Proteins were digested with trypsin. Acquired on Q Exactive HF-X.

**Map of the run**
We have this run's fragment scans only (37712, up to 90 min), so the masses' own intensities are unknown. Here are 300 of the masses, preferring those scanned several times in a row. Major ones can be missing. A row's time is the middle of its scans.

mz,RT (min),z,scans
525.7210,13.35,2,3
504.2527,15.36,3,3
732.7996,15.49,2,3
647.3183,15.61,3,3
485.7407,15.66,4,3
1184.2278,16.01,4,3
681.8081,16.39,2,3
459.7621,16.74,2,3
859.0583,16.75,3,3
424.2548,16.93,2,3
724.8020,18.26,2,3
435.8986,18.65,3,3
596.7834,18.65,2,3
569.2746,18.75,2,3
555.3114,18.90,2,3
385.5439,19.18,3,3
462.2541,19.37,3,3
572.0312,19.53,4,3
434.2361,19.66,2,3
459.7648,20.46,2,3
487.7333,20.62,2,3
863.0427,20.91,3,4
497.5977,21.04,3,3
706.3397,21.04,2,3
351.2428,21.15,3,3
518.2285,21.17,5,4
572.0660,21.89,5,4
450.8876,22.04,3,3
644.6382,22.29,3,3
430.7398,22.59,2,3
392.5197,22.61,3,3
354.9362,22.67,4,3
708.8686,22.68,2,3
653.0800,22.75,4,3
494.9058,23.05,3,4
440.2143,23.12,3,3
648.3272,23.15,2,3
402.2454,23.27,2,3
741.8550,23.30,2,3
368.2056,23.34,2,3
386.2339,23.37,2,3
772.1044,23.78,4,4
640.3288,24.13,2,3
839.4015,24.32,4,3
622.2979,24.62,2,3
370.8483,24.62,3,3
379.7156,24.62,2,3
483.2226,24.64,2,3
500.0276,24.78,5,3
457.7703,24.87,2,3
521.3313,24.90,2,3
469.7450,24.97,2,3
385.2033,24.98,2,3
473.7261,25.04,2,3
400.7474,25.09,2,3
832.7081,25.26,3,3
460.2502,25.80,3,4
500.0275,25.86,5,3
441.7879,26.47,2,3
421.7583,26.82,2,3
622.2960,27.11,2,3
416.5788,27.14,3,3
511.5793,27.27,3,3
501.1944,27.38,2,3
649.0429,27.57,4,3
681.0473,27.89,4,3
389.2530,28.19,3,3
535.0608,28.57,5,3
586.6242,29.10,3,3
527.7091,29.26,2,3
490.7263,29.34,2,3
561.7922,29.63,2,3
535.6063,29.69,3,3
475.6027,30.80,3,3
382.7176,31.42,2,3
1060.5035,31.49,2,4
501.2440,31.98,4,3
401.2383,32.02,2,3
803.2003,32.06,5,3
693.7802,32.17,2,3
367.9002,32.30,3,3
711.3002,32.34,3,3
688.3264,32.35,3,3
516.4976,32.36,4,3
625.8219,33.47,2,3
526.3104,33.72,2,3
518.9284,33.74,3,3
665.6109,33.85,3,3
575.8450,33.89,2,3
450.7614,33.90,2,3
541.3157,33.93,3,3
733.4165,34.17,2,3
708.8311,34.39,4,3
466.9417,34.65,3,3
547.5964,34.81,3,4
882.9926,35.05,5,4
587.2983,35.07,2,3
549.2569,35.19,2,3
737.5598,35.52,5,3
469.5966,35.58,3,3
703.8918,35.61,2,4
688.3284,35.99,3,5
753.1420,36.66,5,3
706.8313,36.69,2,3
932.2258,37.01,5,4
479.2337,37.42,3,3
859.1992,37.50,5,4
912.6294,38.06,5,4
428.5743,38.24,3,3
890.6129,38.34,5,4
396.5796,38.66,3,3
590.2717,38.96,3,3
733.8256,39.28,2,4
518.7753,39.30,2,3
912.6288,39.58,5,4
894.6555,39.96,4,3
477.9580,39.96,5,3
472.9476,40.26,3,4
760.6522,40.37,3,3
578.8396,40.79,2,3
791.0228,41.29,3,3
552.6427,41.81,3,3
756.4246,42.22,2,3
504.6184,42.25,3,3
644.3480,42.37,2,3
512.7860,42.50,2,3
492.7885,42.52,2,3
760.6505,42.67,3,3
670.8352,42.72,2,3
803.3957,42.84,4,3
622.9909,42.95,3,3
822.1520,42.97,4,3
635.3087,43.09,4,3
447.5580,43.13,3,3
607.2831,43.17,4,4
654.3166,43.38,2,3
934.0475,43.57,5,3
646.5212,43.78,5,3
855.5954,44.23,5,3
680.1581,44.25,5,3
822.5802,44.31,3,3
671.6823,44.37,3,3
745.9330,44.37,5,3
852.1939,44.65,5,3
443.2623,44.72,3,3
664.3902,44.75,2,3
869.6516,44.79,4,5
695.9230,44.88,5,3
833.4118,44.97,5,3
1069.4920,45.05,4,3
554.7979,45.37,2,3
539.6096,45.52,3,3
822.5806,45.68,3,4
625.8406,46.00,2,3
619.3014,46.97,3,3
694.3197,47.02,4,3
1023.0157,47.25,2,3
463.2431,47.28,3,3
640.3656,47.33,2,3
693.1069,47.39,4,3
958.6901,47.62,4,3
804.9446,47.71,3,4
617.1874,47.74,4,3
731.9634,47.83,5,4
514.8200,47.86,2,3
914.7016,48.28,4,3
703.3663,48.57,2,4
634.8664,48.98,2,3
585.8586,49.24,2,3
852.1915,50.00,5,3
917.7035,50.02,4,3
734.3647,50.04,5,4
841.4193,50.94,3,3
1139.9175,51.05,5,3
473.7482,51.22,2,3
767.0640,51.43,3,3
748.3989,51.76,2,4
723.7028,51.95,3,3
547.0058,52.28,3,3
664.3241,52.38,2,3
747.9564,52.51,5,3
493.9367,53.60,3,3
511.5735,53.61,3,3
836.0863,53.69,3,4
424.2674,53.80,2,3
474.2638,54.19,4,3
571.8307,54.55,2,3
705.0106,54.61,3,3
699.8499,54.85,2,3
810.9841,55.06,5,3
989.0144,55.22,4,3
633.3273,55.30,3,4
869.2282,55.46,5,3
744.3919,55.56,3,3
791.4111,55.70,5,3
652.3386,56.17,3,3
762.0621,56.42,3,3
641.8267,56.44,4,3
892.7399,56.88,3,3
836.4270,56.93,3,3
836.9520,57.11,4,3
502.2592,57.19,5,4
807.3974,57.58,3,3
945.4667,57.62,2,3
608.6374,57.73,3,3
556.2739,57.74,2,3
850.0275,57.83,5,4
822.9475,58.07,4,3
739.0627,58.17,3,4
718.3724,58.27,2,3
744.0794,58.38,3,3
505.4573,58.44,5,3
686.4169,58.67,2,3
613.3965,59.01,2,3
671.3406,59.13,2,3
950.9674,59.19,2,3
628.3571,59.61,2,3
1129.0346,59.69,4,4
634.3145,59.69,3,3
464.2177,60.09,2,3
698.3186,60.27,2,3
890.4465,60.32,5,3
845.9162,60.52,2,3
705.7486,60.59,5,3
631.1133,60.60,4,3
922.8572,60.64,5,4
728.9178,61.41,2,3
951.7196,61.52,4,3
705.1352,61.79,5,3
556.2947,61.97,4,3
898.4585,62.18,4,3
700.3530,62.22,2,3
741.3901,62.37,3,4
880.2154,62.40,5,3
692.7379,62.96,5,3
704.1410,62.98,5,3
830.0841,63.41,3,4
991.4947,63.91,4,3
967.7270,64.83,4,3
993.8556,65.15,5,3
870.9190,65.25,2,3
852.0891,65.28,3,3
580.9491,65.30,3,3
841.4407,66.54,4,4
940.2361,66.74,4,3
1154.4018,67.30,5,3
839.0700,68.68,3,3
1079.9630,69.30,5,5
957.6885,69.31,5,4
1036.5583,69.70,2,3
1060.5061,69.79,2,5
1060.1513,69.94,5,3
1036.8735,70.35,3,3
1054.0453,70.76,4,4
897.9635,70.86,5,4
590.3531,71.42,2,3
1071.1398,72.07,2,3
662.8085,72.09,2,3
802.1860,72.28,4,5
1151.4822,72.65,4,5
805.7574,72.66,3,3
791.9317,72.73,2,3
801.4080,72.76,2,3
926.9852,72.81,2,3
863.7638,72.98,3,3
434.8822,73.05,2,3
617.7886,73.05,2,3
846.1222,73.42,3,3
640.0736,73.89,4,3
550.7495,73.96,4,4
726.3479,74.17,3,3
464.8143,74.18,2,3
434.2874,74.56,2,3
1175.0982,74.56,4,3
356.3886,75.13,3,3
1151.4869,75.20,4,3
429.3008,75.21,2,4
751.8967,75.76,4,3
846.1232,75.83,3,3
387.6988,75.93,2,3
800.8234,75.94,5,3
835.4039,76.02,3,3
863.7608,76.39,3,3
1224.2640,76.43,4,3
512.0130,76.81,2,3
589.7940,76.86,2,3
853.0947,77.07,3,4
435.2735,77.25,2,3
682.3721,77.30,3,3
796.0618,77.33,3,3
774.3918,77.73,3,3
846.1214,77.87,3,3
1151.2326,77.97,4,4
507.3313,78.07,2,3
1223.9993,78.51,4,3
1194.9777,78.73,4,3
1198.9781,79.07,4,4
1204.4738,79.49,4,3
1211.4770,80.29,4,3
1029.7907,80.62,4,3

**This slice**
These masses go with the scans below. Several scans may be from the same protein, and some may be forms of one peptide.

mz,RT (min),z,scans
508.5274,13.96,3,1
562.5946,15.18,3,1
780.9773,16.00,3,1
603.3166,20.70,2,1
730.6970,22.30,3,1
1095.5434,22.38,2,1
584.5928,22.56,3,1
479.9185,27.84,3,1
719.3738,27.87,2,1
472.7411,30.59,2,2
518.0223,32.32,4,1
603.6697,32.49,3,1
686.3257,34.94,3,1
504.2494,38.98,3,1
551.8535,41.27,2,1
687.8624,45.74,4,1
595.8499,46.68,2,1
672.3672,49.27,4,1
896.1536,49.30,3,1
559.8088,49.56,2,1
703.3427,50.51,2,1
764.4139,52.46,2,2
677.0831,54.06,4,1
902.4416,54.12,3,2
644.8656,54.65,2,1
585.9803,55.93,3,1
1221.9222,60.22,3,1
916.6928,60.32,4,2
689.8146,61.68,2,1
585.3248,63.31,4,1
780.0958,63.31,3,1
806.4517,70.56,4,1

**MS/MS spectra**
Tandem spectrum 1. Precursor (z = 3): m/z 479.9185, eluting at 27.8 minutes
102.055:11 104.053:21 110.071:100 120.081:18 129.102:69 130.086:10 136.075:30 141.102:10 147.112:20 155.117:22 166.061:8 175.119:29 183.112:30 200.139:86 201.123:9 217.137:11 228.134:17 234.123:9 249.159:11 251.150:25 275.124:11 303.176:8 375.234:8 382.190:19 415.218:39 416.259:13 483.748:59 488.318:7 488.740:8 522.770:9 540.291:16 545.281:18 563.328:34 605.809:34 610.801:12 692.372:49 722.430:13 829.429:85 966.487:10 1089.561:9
Call: NLMLHHEFLQR
P(correct): 99%
Peak annotations: imm. E at 102.055, imm. M at 104.053, imm. H at 110.071, imm. F at 120.081, y1 at 175.119, a2 at 200.139, b2 at 228.134, internal-LH at 251.150, internal-HH at 275.124, y2 at 303.176, internal-MLH at 382.190, y6^2+ at 415.218, y3 at 416.259, y7^2+ at 483.748, y8^2+ at 540.291, y4 at 563.328, y9^2+ at 605.809, y5 at 692.372, y6 at 829.429, y7 at 966.487

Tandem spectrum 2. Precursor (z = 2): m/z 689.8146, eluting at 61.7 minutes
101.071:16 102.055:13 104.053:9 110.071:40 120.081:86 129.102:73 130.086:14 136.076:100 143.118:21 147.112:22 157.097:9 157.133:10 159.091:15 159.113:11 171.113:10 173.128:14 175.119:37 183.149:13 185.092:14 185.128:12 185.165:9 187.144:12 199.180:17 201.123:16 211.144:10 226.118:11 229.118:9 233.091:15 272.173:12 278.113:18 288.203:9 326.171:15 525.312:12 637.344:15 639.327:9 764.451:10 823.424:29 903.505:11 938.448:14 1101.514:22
Call: YNYDWWYLR
P(correct): 99%
Peak annotations: imm. Y at 136.076, imm. W at 159.091, y1 at 175.119, b2 at 278.113, y2 at 288.203, y4 at 637.344, y5 at 823.424, y6 at 938.448, y7 at 1101.514

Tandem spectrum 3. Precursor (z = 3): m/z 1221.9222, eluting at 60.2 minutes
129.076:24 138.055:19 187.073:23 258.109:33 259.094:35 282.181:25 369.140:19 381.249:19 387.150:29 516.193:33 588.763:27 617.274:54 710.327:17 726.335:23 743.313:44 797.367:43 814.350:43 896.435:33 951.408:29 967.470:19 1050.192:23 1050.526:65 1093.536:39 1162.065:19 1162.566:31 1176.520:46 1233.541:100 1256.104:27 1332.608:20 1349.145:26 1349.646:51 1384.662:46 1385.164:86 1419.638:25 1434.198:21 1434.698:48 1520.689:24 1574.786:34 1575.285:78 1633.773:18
Call: AGEEEPLAVAWSTHGPADLVLTSVGPQHAGTYSC[+57.0215]R
P(correct): 99%
Peak annotations: b3 at 258.109, internal-EE at 259.094, internal-PLA at 282.181, b4-H2O at 369.140, internal-PLAV at 381.249, b4 at 387.150, b5 at 516.193, y10^2+ at 588.763, y11^2+ at 617.274, y13^2+ at 710.327, b7 at 726.335, y6 at 743.313, b8 at 797.367, y7 at 814.350, b9 at 896.435, y8 at 951.408, b10 at 967.470, y21^2+ at 1093.536, y22^2+ at 1162.065, y22^2+ iso1 at 1162.566, y10 at 1176.520, y11 at 1233.541, y24^2+ at 1256.104, y12 at 1332.608, y25^2+ at 1349.145, y25^2+ iso1 at 1349.646, y26^2+ at 1384.662, y26^2+ iso1 at 1385.164, y13 at 1419.638, y27^2+ at 1434.198, y27^2+ iso1 at 1434.698, y14 at 1520.689, y30^2+ at 1574.786, y30^2+ iso1 at 1575.285, y15 at 1633.773

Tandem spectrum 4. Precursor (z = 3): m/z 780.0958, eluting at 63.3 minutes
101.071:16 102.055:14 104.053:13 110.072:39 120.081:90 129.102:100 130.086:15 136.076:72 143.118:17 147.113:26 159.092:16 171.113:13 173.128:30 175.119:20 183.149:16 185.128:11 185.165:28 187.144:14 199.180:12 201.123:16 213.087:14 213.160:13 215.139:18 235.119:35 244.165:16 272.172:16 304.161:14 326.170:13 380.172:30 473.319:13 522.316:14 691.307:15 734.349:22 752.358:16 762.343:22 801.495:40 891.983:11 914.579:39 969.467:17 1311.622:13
Call: FSIKSNYELNDILSQLGIRK
P(correct): 90%
Peak annotations: imm. Q at 101.071, imm. E at 102.055, imm. F at 120.081, y1-H2O at 129.102, y1-NH3 at 130.086, imm. Y at 136.076, y1 at 147.113, y4 at 473.319, y7 at 801.495, y8 at 914.579, b8 at 969.467, b11 at 1311.622

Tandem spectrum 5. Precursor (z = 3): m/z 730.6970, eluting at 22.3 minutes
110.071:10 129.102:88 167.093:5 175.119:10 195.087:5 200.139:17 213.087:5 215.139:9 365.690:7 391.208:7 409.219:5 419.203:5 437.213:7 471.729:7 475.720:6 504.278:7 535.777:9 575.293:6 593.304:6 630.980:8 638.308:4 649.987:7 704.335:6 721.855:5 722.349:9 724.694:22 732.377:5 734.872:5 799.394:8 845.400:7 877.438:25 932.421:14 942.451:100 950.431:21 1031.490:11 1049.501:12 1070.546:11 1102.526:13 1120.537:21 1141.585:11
Call: ELGHGVEGGNVAKPDPEVTER
P(correct): 99%
Peak annotations: imm. H at 110.071, internal-GH-CO at 167.093, y1 at 175.119, internal-GH at 195.087, internal-AK at 200.139, internal-PD at 213.087, a2 at 215.139, y6^2+ at 365.690, a4 at 409.219, b4-H2O at 419.203, b4 at 437.213, y8^2+ at 471.729, b10^2+ at 475.720, y4 at 504.278, y9^2+ at 535.777, b6-H2O at 575.293, b6 at 593.304, y18^3+ at 630.980, y19^3+ at 649.987, b7-H2O at 704.335, b15-H2O^2+ at 721.855, b7 at 722.349, prec-H2O^3+ at 724.694, y14^2+ at 734.872, y15^2+ at 799.394, y7 at 845.400, y17^2+ at 877.438, b10-H2O at 932.421, y8 at 942.451, b10 at 950.431, b11-H2O at 1031.490, b11 at 1049.501, y9 at 1070.546, b12-H2O at 1102.526, b12 at 1120.537, y10 at 1141.585

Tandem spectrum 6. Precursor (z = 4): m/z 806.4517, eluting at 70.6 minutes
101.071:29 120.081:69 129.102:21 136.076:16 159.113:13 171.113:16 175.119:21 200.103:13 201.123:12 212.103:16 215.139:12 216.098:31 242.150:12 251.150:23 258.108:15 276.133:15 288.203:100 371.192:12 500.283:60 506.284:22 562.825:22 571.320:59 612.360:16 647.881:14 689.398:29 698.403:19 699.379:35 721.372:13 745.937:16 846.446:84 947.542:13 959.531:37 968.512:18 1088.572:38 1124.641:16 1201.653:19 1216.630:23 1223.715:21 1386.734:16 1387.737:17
Call: LHLKYQLDLVATLSQLGLQELFQAPDLR
P(correct): 99%
Peak annotations: imm. Q at 101.071, imm. F at 120.081, imm. Y at 136.076, internal-VA at 171.113, y1 at 175.119, internal-QA at 200.103, internal-LS at 201.123, internal-TL at 215.139, internal-SQ at 216.098, internal-QL at 242.150, b2 at 251.150, internal-QE at 258.108, internal-FQ at 276.133, y2 at 288.203, internal-LQE at 371.192, y4 at 500.283, b8^2+ at 506.284, b9^2+ at 562.825, y5 at 571.320, b10^2+ at 612.360, b11^2+ at 647.881, b12-H2O^2+ at 689.398, b12^2+ at 698.403, y6 at 699.379, b13-H2O^2+ at 745.937, y7 at 846.446, b17^2+ at 947.542, y8 at 959.531, y9 at 1088.572, b9 at 1124.641, y10 at 1216.630, b10 at 1223.715, y12 at 1386.734, y12 iso1 at 1387.737

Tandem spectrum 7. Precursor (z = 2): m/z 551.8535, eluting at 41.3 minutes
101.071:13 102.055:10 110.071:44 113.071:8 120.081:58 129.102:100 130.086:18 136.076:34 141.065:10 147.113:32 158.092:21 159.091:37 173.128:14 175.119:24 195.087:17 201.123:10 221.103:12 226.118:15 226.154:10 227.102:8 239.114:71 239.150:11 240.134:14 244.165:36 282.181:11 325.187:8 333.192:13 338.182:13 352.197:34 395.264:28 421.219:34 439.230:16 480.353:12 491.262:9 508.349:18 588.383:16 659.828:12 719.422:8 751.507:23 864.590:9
Call: THLPLALLPK
P(correct): 90%
Peak annotations: imm. H at 110.071, y1-H2O at 129.102, y1-NH3 at 130.086, y1 at 147.113, b2-H2O at 221.103, y2-H2O at 226.154, b2 at 239.114, y2 at 244.165, internal-PLA at 282.181, b3 at 352.197, internal-LPLA at 395.264, internal-PLALL at 508.349, y7 at 751.507, y8 at 864.590

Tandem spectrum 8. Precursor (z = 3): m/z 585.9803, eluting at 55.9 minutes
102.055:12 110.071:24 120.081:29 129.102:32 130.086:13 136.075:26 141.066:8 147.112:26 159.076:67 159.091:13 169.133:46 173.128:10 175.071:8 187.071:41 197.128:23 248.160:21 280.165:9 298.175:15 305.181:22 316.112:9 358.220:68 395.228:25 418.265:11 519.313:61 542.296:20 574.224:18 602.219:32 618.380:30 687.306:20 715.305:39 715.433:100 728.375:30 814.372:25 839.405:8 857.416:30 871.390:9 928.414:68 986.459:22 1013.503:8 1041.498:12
Call: DSFDHLVGGIPVTLSAK
P(correct): 99%
Peak annotations: imm. H at 110.071, imm. F at 120.081, y1-H2O at 129.102, y1-NH3 at 130.086, internal-SA-H2O at 141.066, y1 at 147.112, internal-SA at 159.076, internal-PV-CO at 169.133, a2 at 175.071, internal-PV at 197.128, internal-PVT-H2O at 280.165, internal-PVT at 298.175, y3 at 305.181, y7^2+ at 358.220, y4 at 418.265, y5 at 519.313, a5 at 574.224, b5 at 602.219, y6 at 618.380, a6 at 687.306, b6 at 715.305, y7 at 715.433, b7 at 814.372, b8 at 871.390, b9 at 928.414, a10 at 1013.503, b10 at 1041.498
Probable second peptide in the scan: DAEEWFFTK, charge 2, m/z 586.77; its peaks: b2 at 187.071, y2 at 248.160, b3 at 316.112, y3 at 395.228, y4 at 542.296, y5 at 728.375, y6 at 857.416, y7 at 986.459

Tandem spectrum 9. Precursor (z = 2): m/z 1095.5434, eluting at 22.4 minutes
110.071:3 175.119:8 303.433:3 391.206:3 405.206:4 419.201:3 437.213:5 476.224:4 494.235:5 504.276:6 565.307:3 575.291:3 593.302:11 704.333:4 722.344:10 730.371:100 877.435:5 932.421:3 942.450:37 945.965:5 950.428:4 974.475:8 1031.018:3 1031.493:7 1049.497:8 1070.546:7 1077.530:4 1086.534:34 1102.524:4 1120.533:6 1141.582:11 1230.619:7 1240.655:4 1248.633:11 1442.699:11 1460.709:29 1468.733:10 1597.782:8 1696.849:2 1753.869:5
Same neutral mass as scan 5, in a different charge state and at about the same time. The peaks in common include scan 5's b11, b12, y1, y4, y8, y9, y10 and y17^2+.
Call: ELGHGVEGGNVAKPDPEVTER
P(correct): 99%
Peak annotations: imm. H at 110.071, y1 at 175.119, y3 at 405.206, b4-H2O at 419.201, b4 at 437.213, b5-H2O at 476.224, b5 at 494.235, y4 at 504.276, a6 at 565.307, b6-H2O at 575.291, b6 at 593.302, b7-H2O at 704.333, b7 at 722.344, y6 at 730.371, y17^2+ at 877.435, b10-H2O at 932.421, y8 at 942.450, y18^2+ at 945.965, b10 at 950.428, y19^2+ at 974.475, y20^2+ at 1031.018, b11-H2O at 1031.493, b11 at 1049.497, y9 at 1070.546, prec-H2O^2+ at 1086.534, b12-H2O at 1102.524, b12 at 1120.533, y10 at 1141.582, b13-H2O at 1230.619, y11 at 1240.655, b13 at 1248.633, b15-H2O at 1442.699, b15 at 1460.709, y14 at 1468.733, y15 at 1597.782, y16 at 1696.849, y17 at 1753.869

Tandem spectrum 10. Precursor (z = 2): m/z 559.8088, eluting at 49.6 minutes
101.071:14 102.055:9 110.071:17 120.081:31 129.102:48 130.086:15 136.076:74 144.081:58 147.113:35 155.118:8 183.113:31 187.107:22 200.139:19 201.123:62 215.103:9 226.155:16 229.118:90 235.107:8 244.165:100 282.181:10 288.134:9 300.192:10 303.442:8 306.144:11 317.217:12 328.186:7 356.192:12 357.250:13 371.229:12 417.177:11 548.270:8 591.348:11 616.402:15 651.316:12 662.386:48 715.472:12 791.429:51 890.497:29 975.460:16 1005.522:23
Call: LDVEASFLPK
P(correct): 99%
Peak annotations: imm. E at 102.055, imm. F at 120.081, y1-H2O at 129.102, y1-NH3 at 130.086, y1 at 147.113, internal-DV-CO at 187.107, a2 at 201.123, internal-DV at 215.103, y2-H2O at 226.155, b2 at 229.118, internal-SF at 235.107, y2 at 244.165, internal-ASF-H2O at 288.134, a3 at 300.192, internal-ASF at 306.144, b3 at 328.186, y3 at 357.250, y5 at 591.348, y6 at 662.386, y7 at 791.429, y8 at 890.497, y9 at 1005.522

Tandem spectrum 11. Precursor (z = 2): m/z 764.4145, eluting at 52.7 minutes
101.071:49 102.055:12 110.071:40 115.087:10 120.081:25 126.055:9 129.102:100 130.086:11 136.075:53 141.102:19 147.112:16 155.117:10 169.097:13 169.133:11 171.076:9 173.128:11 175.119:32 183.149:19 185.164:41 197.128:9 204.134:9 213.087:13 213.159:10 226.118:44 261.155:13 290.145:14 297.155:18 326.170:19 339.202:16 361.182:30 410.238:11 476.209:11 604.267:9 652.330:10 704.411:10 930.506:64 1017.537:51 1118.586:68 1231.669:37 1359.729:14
Call: APQLTSPELMALTR
P(correct): 99%
Peak annotations: imm. Q at 101.071, imm. E at 102.055, a2 at 141.102, b2 at 169.097, y1 at 175.119, b3 at 297.155, internal-PQL at 339.202, b4 at 410.238, y6 at 704.411, y8 at 930.506, y9 at 1017.537, y10 at 1118.586, y11 at 1231.669, y12 at 1359.729

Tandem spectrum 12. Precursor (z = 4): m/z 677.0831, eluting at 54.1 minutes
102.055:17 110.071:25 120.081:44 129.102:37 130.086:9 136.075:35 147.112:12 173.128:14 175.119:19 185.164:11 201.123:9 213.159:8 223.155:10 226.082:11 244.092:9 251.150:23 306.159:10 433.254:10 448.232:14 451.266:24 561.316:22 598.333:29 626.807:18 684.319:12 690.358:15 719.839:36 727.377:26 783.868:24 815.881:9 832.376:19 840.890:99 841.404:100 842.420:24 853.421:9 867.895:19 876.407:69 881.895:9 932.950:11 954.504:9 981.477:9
Call: HLTVFENLANQADRDQYELLC[+57.0215]R
P(correct): 99%
Peak annotations: imm. E at 102.055, imm. H at 110.071, imm. F at 120.081, imm. Y at 136.075, internal-TV-CO at 173.128, y1 at 175.119, internal-TV at 201.123, a2 at 223.155, internal-EN-H2O at 226.082, internal-EN at 244.092, b2 at 251.150, b4-H2O at 433.254, y3 at 448.232, b4 at 451.266, y4 at 561.316, b5 at 598.333, y9^2+ at 626.807, y10^2+ at 684.319, y5 at 690.358, y11^2+ at 719.839, b6 at 727.377, y12^2+ at 783.868, y13-NH3^2+ at 832.376, y13^2+ at 840.890, y6 at 853.421, y14-NH3^2+ at 867.895, y14^2+ at 876.407, y15^2+ at 932.950, b8 at 954.504, y7 at 981.477

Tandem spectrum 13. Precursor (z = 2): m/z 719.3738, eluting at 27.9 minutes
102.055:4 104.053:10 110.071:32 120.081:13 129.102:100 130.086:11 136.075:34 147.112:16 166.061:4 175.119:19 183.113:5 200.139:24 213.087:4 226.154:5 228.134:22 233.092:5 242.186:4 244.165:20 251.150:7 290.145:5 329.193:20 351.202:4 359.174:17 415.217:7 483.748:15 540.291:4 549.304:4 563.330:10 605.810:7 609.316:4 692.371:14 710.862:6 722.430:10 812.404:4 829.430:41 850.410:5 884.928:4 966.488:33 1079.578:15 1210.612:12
The same neutral mass as scan 1, at another charge and at about the same time. Recurring here: scan 1's y4, y5, y6, y6^2+, y7, y7^2+, y8^2+ and y9^2+.
Call: NLMLHHEFLQR
P(correct): 99%
Peak annotations: imm. E at 102.055, imm. M at 104.053, imm. H at 110.071, imm. F at 120.081, y1 at 175.119, a2 at 200.139, b2 at 228.134, internal-LH at 251.150, b3 at 359.174, y6^2+ at 415.217, y7^2+ at 483.748, y8^2+ at 540.291, y4 at 563.330, y9^2+ at 605.810, b5 at 609.316, y5 at 692.371, prec-NH3^2+ at 710.862, y6-NH3 at 812.404, y6 at 829.430, y7 at 966.488, y8 at 1079.578, y9 at 1210.612

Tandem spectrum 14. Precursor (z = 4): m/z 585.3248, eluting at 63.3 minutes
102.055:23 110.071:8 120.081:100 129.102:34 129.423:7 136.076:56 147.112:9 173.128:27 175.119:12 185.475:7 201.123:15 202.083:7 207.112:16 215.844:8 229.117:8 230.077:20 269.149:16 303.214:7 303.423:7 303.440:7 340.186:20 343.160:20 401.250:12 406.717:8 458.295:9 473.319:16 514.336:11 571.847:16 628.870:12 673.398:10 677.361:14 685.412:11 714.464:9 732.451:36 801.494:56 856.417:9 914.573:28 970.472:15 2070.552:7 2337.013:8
The same neutral mass as scan 4, in a different charge state and at about the same time. Recurring here: that scan's y1, y4, y7 and y8.
Call: FSIKSNYELNDILSQLGIRK
P(correct): 99%
Peak annotations: imm. E at 102.055, imm. F at 120.081, y1-H2O at 129.102, imm. Y at 136.076, y1 at 147.112, internal-SI-CO at 173.128, internal-SI at 201.123, internal-SN at 202.083, a2 at 207.112, internal-DI at 229.117, internal-ND at 230.077, y2 at 303.214, internal-LND at 343.160, y7^2+ at 401.250, y4 at 473.319, y9^2+ at 514.336, y10^2+ at 571.847, y11^2+ at 628.870, b6 at 677.361, y12^2+ at 685.412, y6 at 714.464, y7 at 801.494, y8 at 914.573

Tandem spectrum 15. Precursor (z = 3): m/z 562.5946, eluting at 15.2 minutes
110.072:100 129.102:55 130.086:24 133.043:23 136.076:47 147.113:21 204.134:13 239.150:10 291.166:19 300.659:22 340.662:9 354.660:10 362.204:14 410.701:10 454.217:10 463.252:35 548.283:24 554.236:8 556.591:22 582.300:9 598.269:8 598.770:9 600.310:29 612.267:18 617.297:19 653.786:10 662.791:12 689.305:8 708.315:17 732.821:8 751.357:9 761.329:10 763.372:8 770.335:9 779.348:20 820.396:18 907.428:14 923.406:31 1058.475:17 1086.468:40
Call: VRYEC[+57.0215]ASGYHTASGK
P(correct): 99%
Peak annotations: imm. H at 110.072, y1-H2O at 129.102, y1-NH3 at 130.086, imm. C(cam) at 133.043, imm. Y at 136.076, y1 at 147.113, y2 at 204.134, b2-NH3 at 239.150, y3 at 291.166, y6^2+ at 300.659, b5^2+ at 354.660, y4 at 362.204, y8^2+ at 410.701, y9^2+ at 454.217, y5 at 463.252, b4 at 548.283, prec-H2O^3+ at 556.591, y6-H2O at 582.300, y6 at 600.310, b10^2+ at 612.267, b11-H2O^2+ at 653.786, b11^2+ at 662.791, b12-H2O^2+ at 689.305, b5 at 708.315, b13-H2O^2+ at 732.821, a6 at 751.357, y7 at 763.372, b14^2+ at 770.335, b6 at 779.348, y8 at 820.396, y9 at 907.428, b8 at 923.406, a9 at 1058.475, b9 at 1086.468

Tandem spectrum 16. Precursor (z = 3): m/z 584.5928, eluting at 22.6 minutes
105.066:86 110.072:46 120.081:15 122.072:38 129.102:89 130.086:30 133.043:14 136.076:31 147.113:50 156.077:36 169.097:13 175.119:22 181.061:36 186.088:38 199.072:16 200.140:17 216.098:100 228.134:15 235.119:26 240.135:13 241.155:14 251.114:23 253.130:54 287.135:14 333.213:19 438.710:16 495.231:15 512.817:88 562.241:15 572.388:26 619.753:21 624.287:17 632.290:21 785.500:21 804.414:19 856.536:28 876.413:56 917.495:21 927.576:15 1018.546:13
Call: SQANLDSC[+57.0215]PFHNQPH
P(correct): 99%
Peak annotations: imm. H at 110.072, imm. F at 120.081, imm. C(cam) at 133.043, y1 at 156.077, b2-NH3 at 199.072, b2 at 216.098, y2-H2O at 235.119, y2 at 253.130, b3 at 287.135, y7^2+ at 438.710, y4 at 495.231, y9^2+ at 562.241, y10^2+ at 619.753, internal-PFHNQ at 624.287, y5 at 632.290, y7 at 876.413

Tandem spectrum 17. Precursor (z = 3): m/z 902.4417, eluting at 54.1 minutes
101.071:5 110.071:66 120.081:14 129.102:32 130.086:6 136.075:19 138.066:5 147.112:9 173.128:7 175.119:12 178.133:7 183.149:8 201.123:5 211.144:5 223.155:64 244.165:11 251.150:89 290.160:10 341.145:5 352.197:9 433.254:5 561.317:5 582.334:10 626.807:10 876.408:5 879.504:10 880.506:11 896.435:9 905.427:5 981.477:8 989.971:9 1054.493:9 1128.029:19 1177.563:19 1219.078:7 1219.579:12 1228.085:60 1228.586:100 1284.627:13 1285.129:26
Same neutral mass as scan 12, in a different charge state and at about the same time. Recurring here: scan 12's b2, y1, y4, y7, y9^2+ and y14^2+.
Call: HLTVFENLANQADRDQYELLC[+57.0215]R
P(correct): 99%
Peak annotations: imm. Q at 101.071, imm. H at 110.071, imm. F at 120.081, imm. Y at 136.075, internal-TV-CO at 173.128, y1 at 175.119, internal-TV at 201.123, a2 at 223.155, b2 at 251.150, b3 at 352.197, b4-H2O at 433.254, y4 at 561.317, y9^2+ at 626.807, y14^2+ at 876.408, prec-H2O^3+ at 896.435, y7 at 981.477, y16^2+ at 989.971, y17^2+ at 1054.493, y18^2+ at 1128.029, y19^2+ at 1177.563, y20-H2O^2+ at 1219.078, y20-NH3^2+ at 1219.579, y20^2+ at 1228.085, y20^2+ iso1 at 1228.586, y21^2+ at 1284.627, y21^2+ iso1 at 1285.129

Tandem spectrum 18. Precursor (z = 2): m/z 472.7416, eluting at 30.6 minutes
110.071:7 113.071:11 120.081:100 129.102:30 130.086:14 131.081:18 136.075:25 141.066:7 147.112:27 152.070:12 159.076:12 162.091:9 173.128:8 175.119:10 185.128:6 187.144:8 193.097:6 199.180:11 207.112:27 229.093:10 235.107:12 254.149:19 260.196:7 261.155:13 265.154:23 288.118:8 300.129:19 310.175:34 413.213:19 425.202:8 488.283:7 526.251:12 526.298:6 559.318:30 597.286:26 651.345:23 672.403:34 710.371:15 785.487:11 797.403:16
Call: FSIATDYK
P(correct): 99%
Peak annotations: imm. F at 120.081, y1-H2O at 129.102, y1-NH3 at 130.086, imm. Y at 136.075, y1 at 147.112, internal-IA at 185.128, a2 at 207.112, b2 at 235.107, internal-ATD at 288.118, y2 at 310.175, y3 at 425.202, y4 at 526.251, y5 at 597.286, y6 at 710.371, y7 at 797.403

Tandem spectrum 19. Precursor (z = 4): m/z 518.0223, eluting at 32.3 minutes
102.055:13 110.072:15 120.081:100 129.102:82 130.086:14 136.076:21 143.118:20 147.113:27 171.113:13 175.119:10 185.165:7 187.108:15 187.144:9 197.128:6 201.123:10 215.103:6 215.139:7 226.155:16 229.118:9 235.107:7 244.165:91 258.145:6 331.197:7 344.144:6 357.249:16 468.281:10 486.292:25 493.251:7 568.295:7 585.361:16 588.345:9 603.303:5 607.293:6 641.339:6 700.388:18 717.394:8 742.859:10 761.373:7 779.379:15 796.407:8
Call: AVNHANTAKEVSFDVELPK
P(correct): 99%
Peak annotations: imm. E at 102.055, imm. H at 110.072, imm. F at 120.081, y1-H2O at 129.102, y1-NH3 at 130.086, a2 at 143.118, y1 at 147.113, b2 at 171.113, internal-VS at 187.108, internal-EV-CO at 201.123, internal-DV at 215.103, y2-H2O at 226.155, internal-EV at 229.118, internal-SF at 235.107, y2 at 244.165, internal-KE at 258.145, internal-DVE at 344.144, y3 at 357.249, y4-H2O at 468.281, y4 at 486.292, b5 at 493.251, b11^2+ at 568.295, y5 at 585.361, b12-NH3^2+ at 603.303, b6 at 607.293, y6 at 700.388, b14^2+ at 742.859, b8-H2O at 761.373, b8 at 779.379

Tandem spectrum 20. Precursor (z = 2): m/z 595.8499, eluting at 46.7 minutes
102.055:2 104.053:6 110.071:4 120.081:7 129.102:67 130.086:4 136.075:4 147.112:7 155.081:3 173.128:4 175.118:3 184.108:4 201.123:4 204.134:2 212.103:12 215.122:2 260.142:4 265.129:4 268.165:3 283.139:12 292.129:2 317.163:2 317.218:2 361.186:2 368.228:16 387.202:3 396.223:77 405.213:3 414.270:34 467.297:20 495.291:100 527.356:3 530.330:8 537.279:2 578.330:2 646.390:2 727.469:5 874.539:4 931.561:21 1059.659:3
Call: MKGFSLLPGLK
P(correct): 99%
Peak annotations: imm. M at 104.053, imm. F at 120.081, y1-H2O at 129.102, y1-NH3 at 130.086, y1 at 147.112, b2 at 260.142, internal-LPG at 268.165, internal-GFS at 292.129, b3 at 317.163, y3 at 317.218, internal-GFSL at 405.213, y4 at 414.270, y5 at 527.356, y10^2+ at 530.330, y7 at 727.469, y8 at 874.539, y9 at 931.561, y10 at 1059.659

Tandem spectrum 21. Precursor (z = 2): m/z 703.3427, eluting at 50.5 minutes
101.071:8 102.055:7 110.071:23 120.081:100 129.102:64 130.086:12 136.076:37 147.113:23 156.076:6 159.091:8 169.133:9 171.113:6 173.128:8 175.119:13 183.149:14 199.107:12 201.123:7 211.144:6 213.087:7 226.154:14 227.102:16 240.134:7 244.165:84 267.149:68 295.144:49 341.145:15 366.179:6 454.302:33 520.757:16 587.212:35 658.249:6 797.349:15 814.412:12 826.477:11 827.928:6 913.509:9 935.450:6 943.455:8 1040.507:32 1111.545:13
Call: FFAPENMDPIPK
P(correct): 99%
Peak annotations: imm. E at 102.055, imm. F at 120.081, y1-H2O at 129.102, y1-NH3 at 130.086, y1 at 147.113, internal-PI-CO at 183.149, internal-PE-CO at 199.107, internal-PI at 211.144, internal-DP at 213.087, y2-H2O at 226.154, internal-PE at 227.102, y2 at 244.165, a2 at 267.149, b2 at 295.144, internal-PEN at 341.145, b3 at 366.179, y4 at 454.302, y9^2+ at 520.757, internal-PENMD at 587.212, y7 at 814.412, y8 at 943.455, y9 at 1040.507, y10 at 1111.545

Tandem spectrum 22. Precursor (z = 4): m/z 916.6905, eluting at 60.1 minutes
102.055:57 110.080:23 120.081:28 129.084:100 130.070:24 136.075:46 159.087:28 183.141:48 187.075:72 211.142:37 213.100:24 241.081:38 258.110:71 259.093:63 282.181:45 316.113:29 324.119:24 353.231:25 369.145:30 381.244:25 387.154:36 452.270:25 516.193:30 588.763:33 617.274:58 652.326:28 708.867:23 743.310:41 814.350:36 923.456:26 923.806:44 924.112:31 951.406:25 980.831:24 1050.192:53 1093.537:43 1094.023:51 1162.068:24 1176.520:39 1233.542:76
The same neutral mass as scan 3, at another charge and at about the same time. The peaks in common include that scan's y7, y8, y10, y10^2+, y11, y11^2+, y21^2+ and y22^2+.
Call: AGEEEPLAVAWSTHGPADLVLTSVGPQHAGTYSC[+57.0215]R
P(correct): 90%
Peak annotations: imm. E at 102.055, imm. Y at 136.075, internal-PL at 211.142, internal-EE-H2O at 241.081, b3 at 258.110, internal-EE at 259.093, internal-PLA at 282.181, internal-GEE at 316.113, b4 at 387.154, b5 at 516.193, y10^2+ at 588.763, y11^2+ at 617.274, y6 at 743.310, y7 at 814.350, y8 at 951.406, y30^3+ at 1050.192, y21^2+ at 1093.537, y22^2+ at 1162.068, y10 at 1176.520, y11 at 1233.542

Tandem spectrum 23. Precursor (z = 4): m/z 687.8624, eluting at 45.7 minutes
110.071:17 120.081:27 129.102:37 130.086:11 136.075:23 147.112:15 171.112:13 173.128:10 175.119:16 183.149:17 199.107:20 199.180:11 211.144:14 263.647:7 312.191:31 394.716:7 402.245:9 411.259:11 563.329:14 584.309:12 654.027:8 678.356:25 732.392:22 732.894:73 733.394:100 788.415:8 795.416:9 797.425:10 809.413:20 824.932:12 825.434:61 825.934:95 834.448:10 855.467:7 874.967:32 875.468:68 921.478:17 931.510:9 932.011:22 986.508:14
Call: VLRPGSSASLTC[+119.0041]VAPLSGVDFQLRR
P(correct): 30%
Other candidates: other 70%
Peak annotations: imm. F at 120.081, y1 at 175.119, y6 at 834.448, b9 at 855.467

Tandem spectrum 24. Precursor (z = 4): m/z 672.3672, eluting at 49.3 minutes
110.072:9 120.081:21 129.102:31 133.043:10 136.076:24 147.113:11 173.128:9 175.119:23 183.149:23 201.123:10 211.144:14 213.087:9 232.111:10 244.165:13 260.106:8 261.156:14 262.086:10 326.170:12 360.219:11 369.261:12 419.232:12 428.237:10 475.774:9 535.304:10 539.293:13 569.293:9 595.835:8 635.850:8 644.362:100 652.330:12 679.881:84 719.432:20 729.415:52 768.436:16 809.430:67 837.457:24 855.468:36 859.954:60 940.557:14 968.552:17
Call: VLRPGSSASLTC[+57.0215]VAPLSGVDFQLRR
P(correct): 99%
Peak annotations: imm. F at 120.081, imm. C(cam) at 133.043, internal-SL-CO at 173.128, y1 at 175.119, internal-PL-CO at 183.149, internal-SL at 201.123, internal-PL at 211.144, internal-C[+57.0215]V-CO at 232.111, internal-C[+57.0215]V at 260.106, internal-TC[+57.0215] at 262.086, y5^2+ at 360.219, b3 at 369.261, b9-H2O^2+ at 419.232, b9^2+ at 428.237, b10-H2O^2+ at 475.774, b11^2+ at 535.304, y9^2+ at 539.293, internal-PLSGVD at 569.293, y10^2+ at 595.835, y11-NH3^2+ at 635.850, y11^2+ at 644.362, y12^2+ at 679.881, y5 at 719.432, y13^2+ at 729.415, b8 at 768.436, y14^2+ at 809.430, b9-H2O at 837.457, b9 at 855.468, y15^2+ at 859.954, a10 at 940.557, b10 at 968.552

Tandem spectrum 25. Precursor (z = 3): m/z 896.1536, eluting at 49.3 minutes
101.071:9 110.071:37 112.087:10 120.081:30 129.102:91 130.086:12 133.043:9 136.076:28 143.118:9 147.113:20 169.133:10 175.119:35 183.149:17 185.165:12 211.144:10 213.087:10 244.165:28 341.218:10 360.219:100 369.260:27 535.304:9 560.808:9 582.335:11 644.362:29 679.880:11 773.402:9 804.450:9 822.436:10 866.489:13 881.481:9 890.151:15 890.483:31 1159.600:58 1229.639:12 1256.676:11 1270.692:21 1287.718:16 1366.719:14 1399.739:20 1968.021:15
The same neutral mass as scan 24, at another charge and at about the same time. Recurring here: that scan's b3, b11^2+, y1, y5^2+, y11^2+ and y12^2+.
Call: VLRPGSSASLTC[+57.0215]VAPLSGVDFQLRR
P(correct): 90%
Peak annotations: imm. Q at 101.071, imm. R-NH3 at 112.087, imm. F at 120.081, imm. C(cam) at 133.043, y1 at 175.119, internal-PL-CO at 183.149, a2 at 185.165, internal-PL at 211.144, y5^2+ at 360.219, b3 at 369.260, b11^2+ at 535.304, y11^2+ at 644.362, y12^2+ at 679.880, y22^3+ at 773.402, prec-H2O^3+ at 890.151, prec-NH3^3+ at 890.483, y22^2+ at 1159.600, b12 at 1229.639, b24^2+ at 1256.676, y11-NH3 at 1270.692, y11 at 1287.718, b14 at 1399.739, b20 at 1968.021

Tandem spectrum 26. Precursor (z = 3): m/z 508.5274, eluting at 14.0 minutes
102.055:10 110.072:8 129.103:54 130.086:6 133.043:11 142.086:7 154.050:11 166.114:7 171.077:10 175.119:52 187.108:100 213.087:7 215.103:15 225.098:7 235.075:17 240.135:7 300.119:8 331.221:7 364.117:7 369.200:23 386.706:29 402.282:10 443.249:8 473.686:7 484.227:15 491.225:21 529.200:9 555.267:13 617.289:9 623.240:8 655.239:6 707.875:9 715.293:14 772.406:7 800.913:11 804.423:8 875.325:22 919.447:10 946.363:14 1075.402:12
Call: DVSM[+15.9949]EAC[+57.0215]C[+57.0215]ADGHR
P(correct): 99%
Peak annotations: imm. E at 102.055, imm. H at 110.072, imm. C(cam) at 133.043, y1 at 175.119, a2 at 187.108, b2 at 215.103, internal-SM[+15.9949] at 235.075, internal-SM[+15.9949]E at 364.117, y3 at 369.200, y8^2+ at 473.686, y4 at 484.227, y9-H2O^2+ at 529.200, y5 at 555.267, y11-CH4SO^2+ at 623.240, y11^2+ at 655.239, y6 at 715.293, y7 at 875.325, y8 at 946.363, y9 at 1075.402

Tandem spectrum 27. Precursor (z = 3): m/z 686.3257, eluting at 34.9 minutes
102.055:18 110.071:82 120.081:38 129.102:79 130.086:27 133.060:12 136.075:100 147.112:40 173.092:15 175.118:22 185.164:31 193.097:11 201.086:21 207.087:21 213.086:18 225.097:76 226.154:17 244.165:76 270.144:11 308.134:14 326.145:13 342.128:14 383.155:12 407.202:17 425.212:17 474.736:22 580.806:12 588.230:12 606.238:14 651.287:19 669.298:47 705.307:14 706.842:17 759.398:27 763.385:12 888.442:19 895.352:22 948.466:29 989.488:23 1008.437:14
Call: EAAEMLTADMDAERKFTK
P(correct): 60%
Other candidates: other 40%
Peak annotations: a1 at 102.055, imm. F at 120.081, y1-H2O at 129.102, y1-NH3 at 130.086, y1 at 147.112, a2 at 173.092, b2 at 201.086, b4-H2O at 383.155, y12^2+ at 706.842, y13^2+ at 763.385

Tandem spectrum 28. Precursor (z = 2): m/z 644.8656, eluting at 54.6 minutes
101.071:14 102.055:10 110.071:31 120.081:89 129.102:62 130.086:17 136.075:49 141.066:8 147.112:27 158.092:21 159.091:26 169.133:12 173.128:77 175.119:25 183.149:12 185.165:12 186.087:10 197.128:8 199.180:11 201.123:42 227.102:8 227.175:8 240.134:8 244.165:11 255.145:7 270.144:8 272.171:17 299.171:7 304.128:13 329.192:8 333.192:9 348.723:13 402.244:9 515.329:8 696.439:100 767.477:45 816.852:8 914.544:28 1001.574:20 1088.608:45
Call: SLSSFAPITLPR
P(correct): 99%
Peak annotations: imm. F at 120.081, y1-NH3 at 158.092, a2 at 173.128, y1 at 175.119, b2 at 201.123, y2-NH3 at 255.145, b3-H2O at 270.144, y2 at 272.171, y6^2+ at 348.723, y6 at 696.439, y7 at 767.477, y8 at 914.544, y9 at 1001.574, y10 at 1088.608

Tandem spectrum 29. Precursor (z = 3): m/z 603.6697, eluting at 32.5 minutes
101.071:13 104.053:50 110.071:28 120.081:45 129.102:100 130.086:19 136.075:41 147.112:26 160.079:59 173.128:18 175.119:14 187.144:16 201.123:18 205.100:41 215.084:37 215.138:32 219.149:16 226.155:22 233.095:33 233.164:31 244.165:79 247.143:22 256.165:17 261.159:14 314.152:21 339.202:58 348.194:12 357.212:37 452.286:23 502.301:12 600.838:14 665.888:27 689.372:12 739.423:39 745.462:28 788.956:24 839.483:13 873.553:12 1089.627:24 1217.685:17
Call: MTVFIQTDKPLYKPK
P(correct): 99%
Peak annotations: imm. Q at 101.071, imm. M at 104.053, imm. F at 120.081, y1-H2O at 129.102, y1-NH3 at 130.086, imm. Y at 136.075, y1 at 147.112, internal-TV-CO at 173.128, internal-TV at 201.123, a2 at 205.100, b2-H2O at 215.084, internal-VF-CO at 219.149, y2-H2O at 226.155, b2 at 233.095, internal-FI-CO at 233.164, y2 at 244.165, internal-VF at 247.143, internal-FI at 261.159, b3-H2O at 314.152, internal-KPLY at 502.301, y10-NH3^2+ at 600.838, y11^2+ at 665.888, y12^2+ at 739.423, y6 at 745.462, y13^2+ at 788.956, y14^2+ at 839.483, y7 at 873.553, y9 at 1089.627, y10 at 1217.685

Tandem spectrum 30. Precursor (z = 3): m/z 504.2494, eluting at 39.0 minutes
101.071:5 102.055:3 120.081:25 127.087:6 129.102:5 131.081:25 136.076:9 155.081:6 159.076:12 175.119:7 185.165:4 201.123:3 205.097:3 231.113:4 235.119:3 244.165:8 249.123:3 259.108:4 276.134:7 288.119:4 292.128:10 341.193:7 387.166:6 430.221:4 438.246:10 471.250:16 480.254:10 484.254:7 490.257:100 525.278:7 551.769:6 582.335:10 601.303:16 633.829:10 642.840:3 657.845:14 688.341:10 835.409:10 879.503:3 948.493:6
Call: SAEFQLFYSPHGK
P(correct): 99%
Peak annotations: imm. Q at 101.071, imm. E at 102.055, imm. F at 120.081, y1-H2O at 129.102, a2 at 131.081, imm. Y at 136.076, b2 at 159.076, b3 at 288.119, y3 at 341.193, y4 at 438.246, y5 at 525.278, y6 at 688.341, y7 at 835.409, y8 at 948.493

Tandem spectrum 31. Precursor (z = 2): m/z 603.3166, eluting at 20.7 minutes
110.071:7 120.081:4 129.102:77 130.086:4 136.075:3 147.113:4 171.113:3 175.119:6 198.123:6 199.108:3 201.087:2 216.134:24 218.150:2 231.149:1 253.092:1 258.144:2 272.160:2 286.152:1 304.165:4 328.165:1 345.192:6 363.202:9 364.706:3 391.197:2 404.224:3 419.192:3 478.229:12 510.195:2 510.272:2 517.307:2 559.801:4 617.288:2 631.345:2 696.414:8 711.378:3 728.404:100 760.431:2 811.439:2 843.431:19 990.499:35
Call: SKFDPNLTQR
P(correct): 99%
Peak annotations: imm. F at 120.081, y1 at 175.119, b2-H2O at 198.123, b2-NH3 at 199.108, b2 at 216.134, y2-NH3 at 286.152, b3-H2O at 345.192, b3 at 363.202, y6^2+ at 364.706, internal-KFD at 391.197, y3 at 404.224, b4 at 478.229, y4 at 517.307, y9^2+ at 559.801, y5 at 631.345, y6-NH3 at 711.378, y6 at 728.404, y7 at 843.431, y8 at 990.499

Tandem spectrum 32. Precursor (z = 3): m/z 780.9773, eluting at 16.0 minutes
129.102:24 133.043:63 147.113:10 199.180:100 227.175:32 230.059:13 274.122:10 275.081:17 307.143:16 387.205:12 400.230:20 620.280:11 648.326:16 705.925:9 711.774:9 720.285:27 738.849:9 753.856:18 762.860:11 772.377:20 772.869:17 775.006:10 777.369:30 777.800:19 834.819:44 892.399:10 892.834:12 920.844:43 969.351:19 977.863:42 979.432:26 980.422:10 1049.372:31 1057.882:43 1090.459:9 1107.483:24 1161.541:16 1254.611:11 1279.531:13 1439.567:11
Call: LLC[+57.0215]NGDNDC[+57.0215]GDQSDEANC[+57.0215]RK
P(correct): 99%
Peak annotations: y1-H2O at 129.102, imm. C(cam) at 133.043, y1 at 147.113, a2 at 199.180, b2 at 227.175, internal-LC[+57.0215] at 274.122, internal-C[+57.0215]N at 275.081, b3 at 387.205, y5 at 648.326, y12-NH3^2+ at 711.774, y12^2+ at 720.285, y6 at 777.369, y13^2+ at 777.800, y14^2+ at 834.819, y7 at 892.399, y16^2+ at 920.844, y17-NH3^2+ at 969.351, y17^2+ at 977.863, y8 at 979.432, y18-NH3^2+ at 1049.372, y18^2+ at 1057.882, y9-NH3 at 1090.459, y9 at 1107.483, y11 at 1279.531, y12 at 1439.567

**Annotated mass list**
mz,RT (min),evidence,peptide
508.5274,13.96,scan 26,DVSM[+15.9949]EAC[+57.0215]C[+57.0215]ADGHR
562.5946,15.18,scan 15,VRYEC[+57.0215]ASGYHTASGK
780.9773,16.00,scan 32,LLC[+57.0215]NGDNDC[+57.0215]GDQSDEANC[+57.0215]RK
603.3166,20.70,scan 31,SKFDPNLTQR
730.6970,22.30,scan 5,ELGHGVEGGNVAKPDPEVTER
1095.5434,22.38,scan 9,ELGHGVEGGNVAKPDPEVTER
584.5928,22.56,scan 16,SQANLDSC[+57.0215]PFHNQPH
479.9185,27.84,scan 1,NLMLHHEFLQR
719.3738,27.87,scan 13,NLMLHHEFLQR
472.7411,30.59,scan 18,FSIATDYK
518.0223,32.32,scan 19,AVNHANTAKEVSFDVELPK
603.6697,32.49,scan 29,MTVFIQTDKPLYKPK
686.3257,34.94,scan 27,EAAEMLTADMDAERKFTK (uncertain)
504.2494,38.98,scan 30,SAEFQLFYSPHGK
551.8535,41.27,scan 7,THLPLALLPK
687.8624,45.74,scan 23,VLRPGSSASLTC[+119.0041]VAPLSGVDFQLRR (only a guess)
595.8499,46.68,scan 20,MKGFSLLPGLK
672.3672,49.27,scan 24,VLRPGSSASLTC[+57.0215]VAPLSGVDFQLRR
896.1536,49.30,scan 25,VLRPGSSASLTC[+57.0215]VAPLSGVDFQLRR
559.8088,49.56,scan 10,LDVEASFLPK
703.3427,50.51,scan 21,FFAPENMDPIPK
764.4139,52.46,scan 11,APQLTSPELMALTR
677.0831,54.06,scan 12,HLTVFENLANQADRDQYELLC[+57.0215]R
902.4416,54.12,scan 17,HLTVFENLANQADRDQYELLC[+57.0215]R
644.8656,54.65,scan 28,SLSSFAPITLPR
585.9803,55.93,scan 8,DSFDHLVGGIPVTLSAK
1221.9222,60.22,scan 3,AGEEEPLAVAWSTHGPADLVLTSVGPQHAGTYSC[+57.0215]R
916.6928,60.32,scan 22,AGEEEPLAVAWSTHGPADLVLTSVGPQHAGTYSC[+57.0215]R
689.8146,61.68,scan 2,YNYDWWYLR
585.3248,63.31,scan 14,FSIKSNYELNDILSQLGIRK
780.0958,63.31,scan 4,FSIKSNYELNDILSQLGIRK
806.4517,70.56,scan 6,LHLKYQLDLVATLSQLGLQELFQAPDLR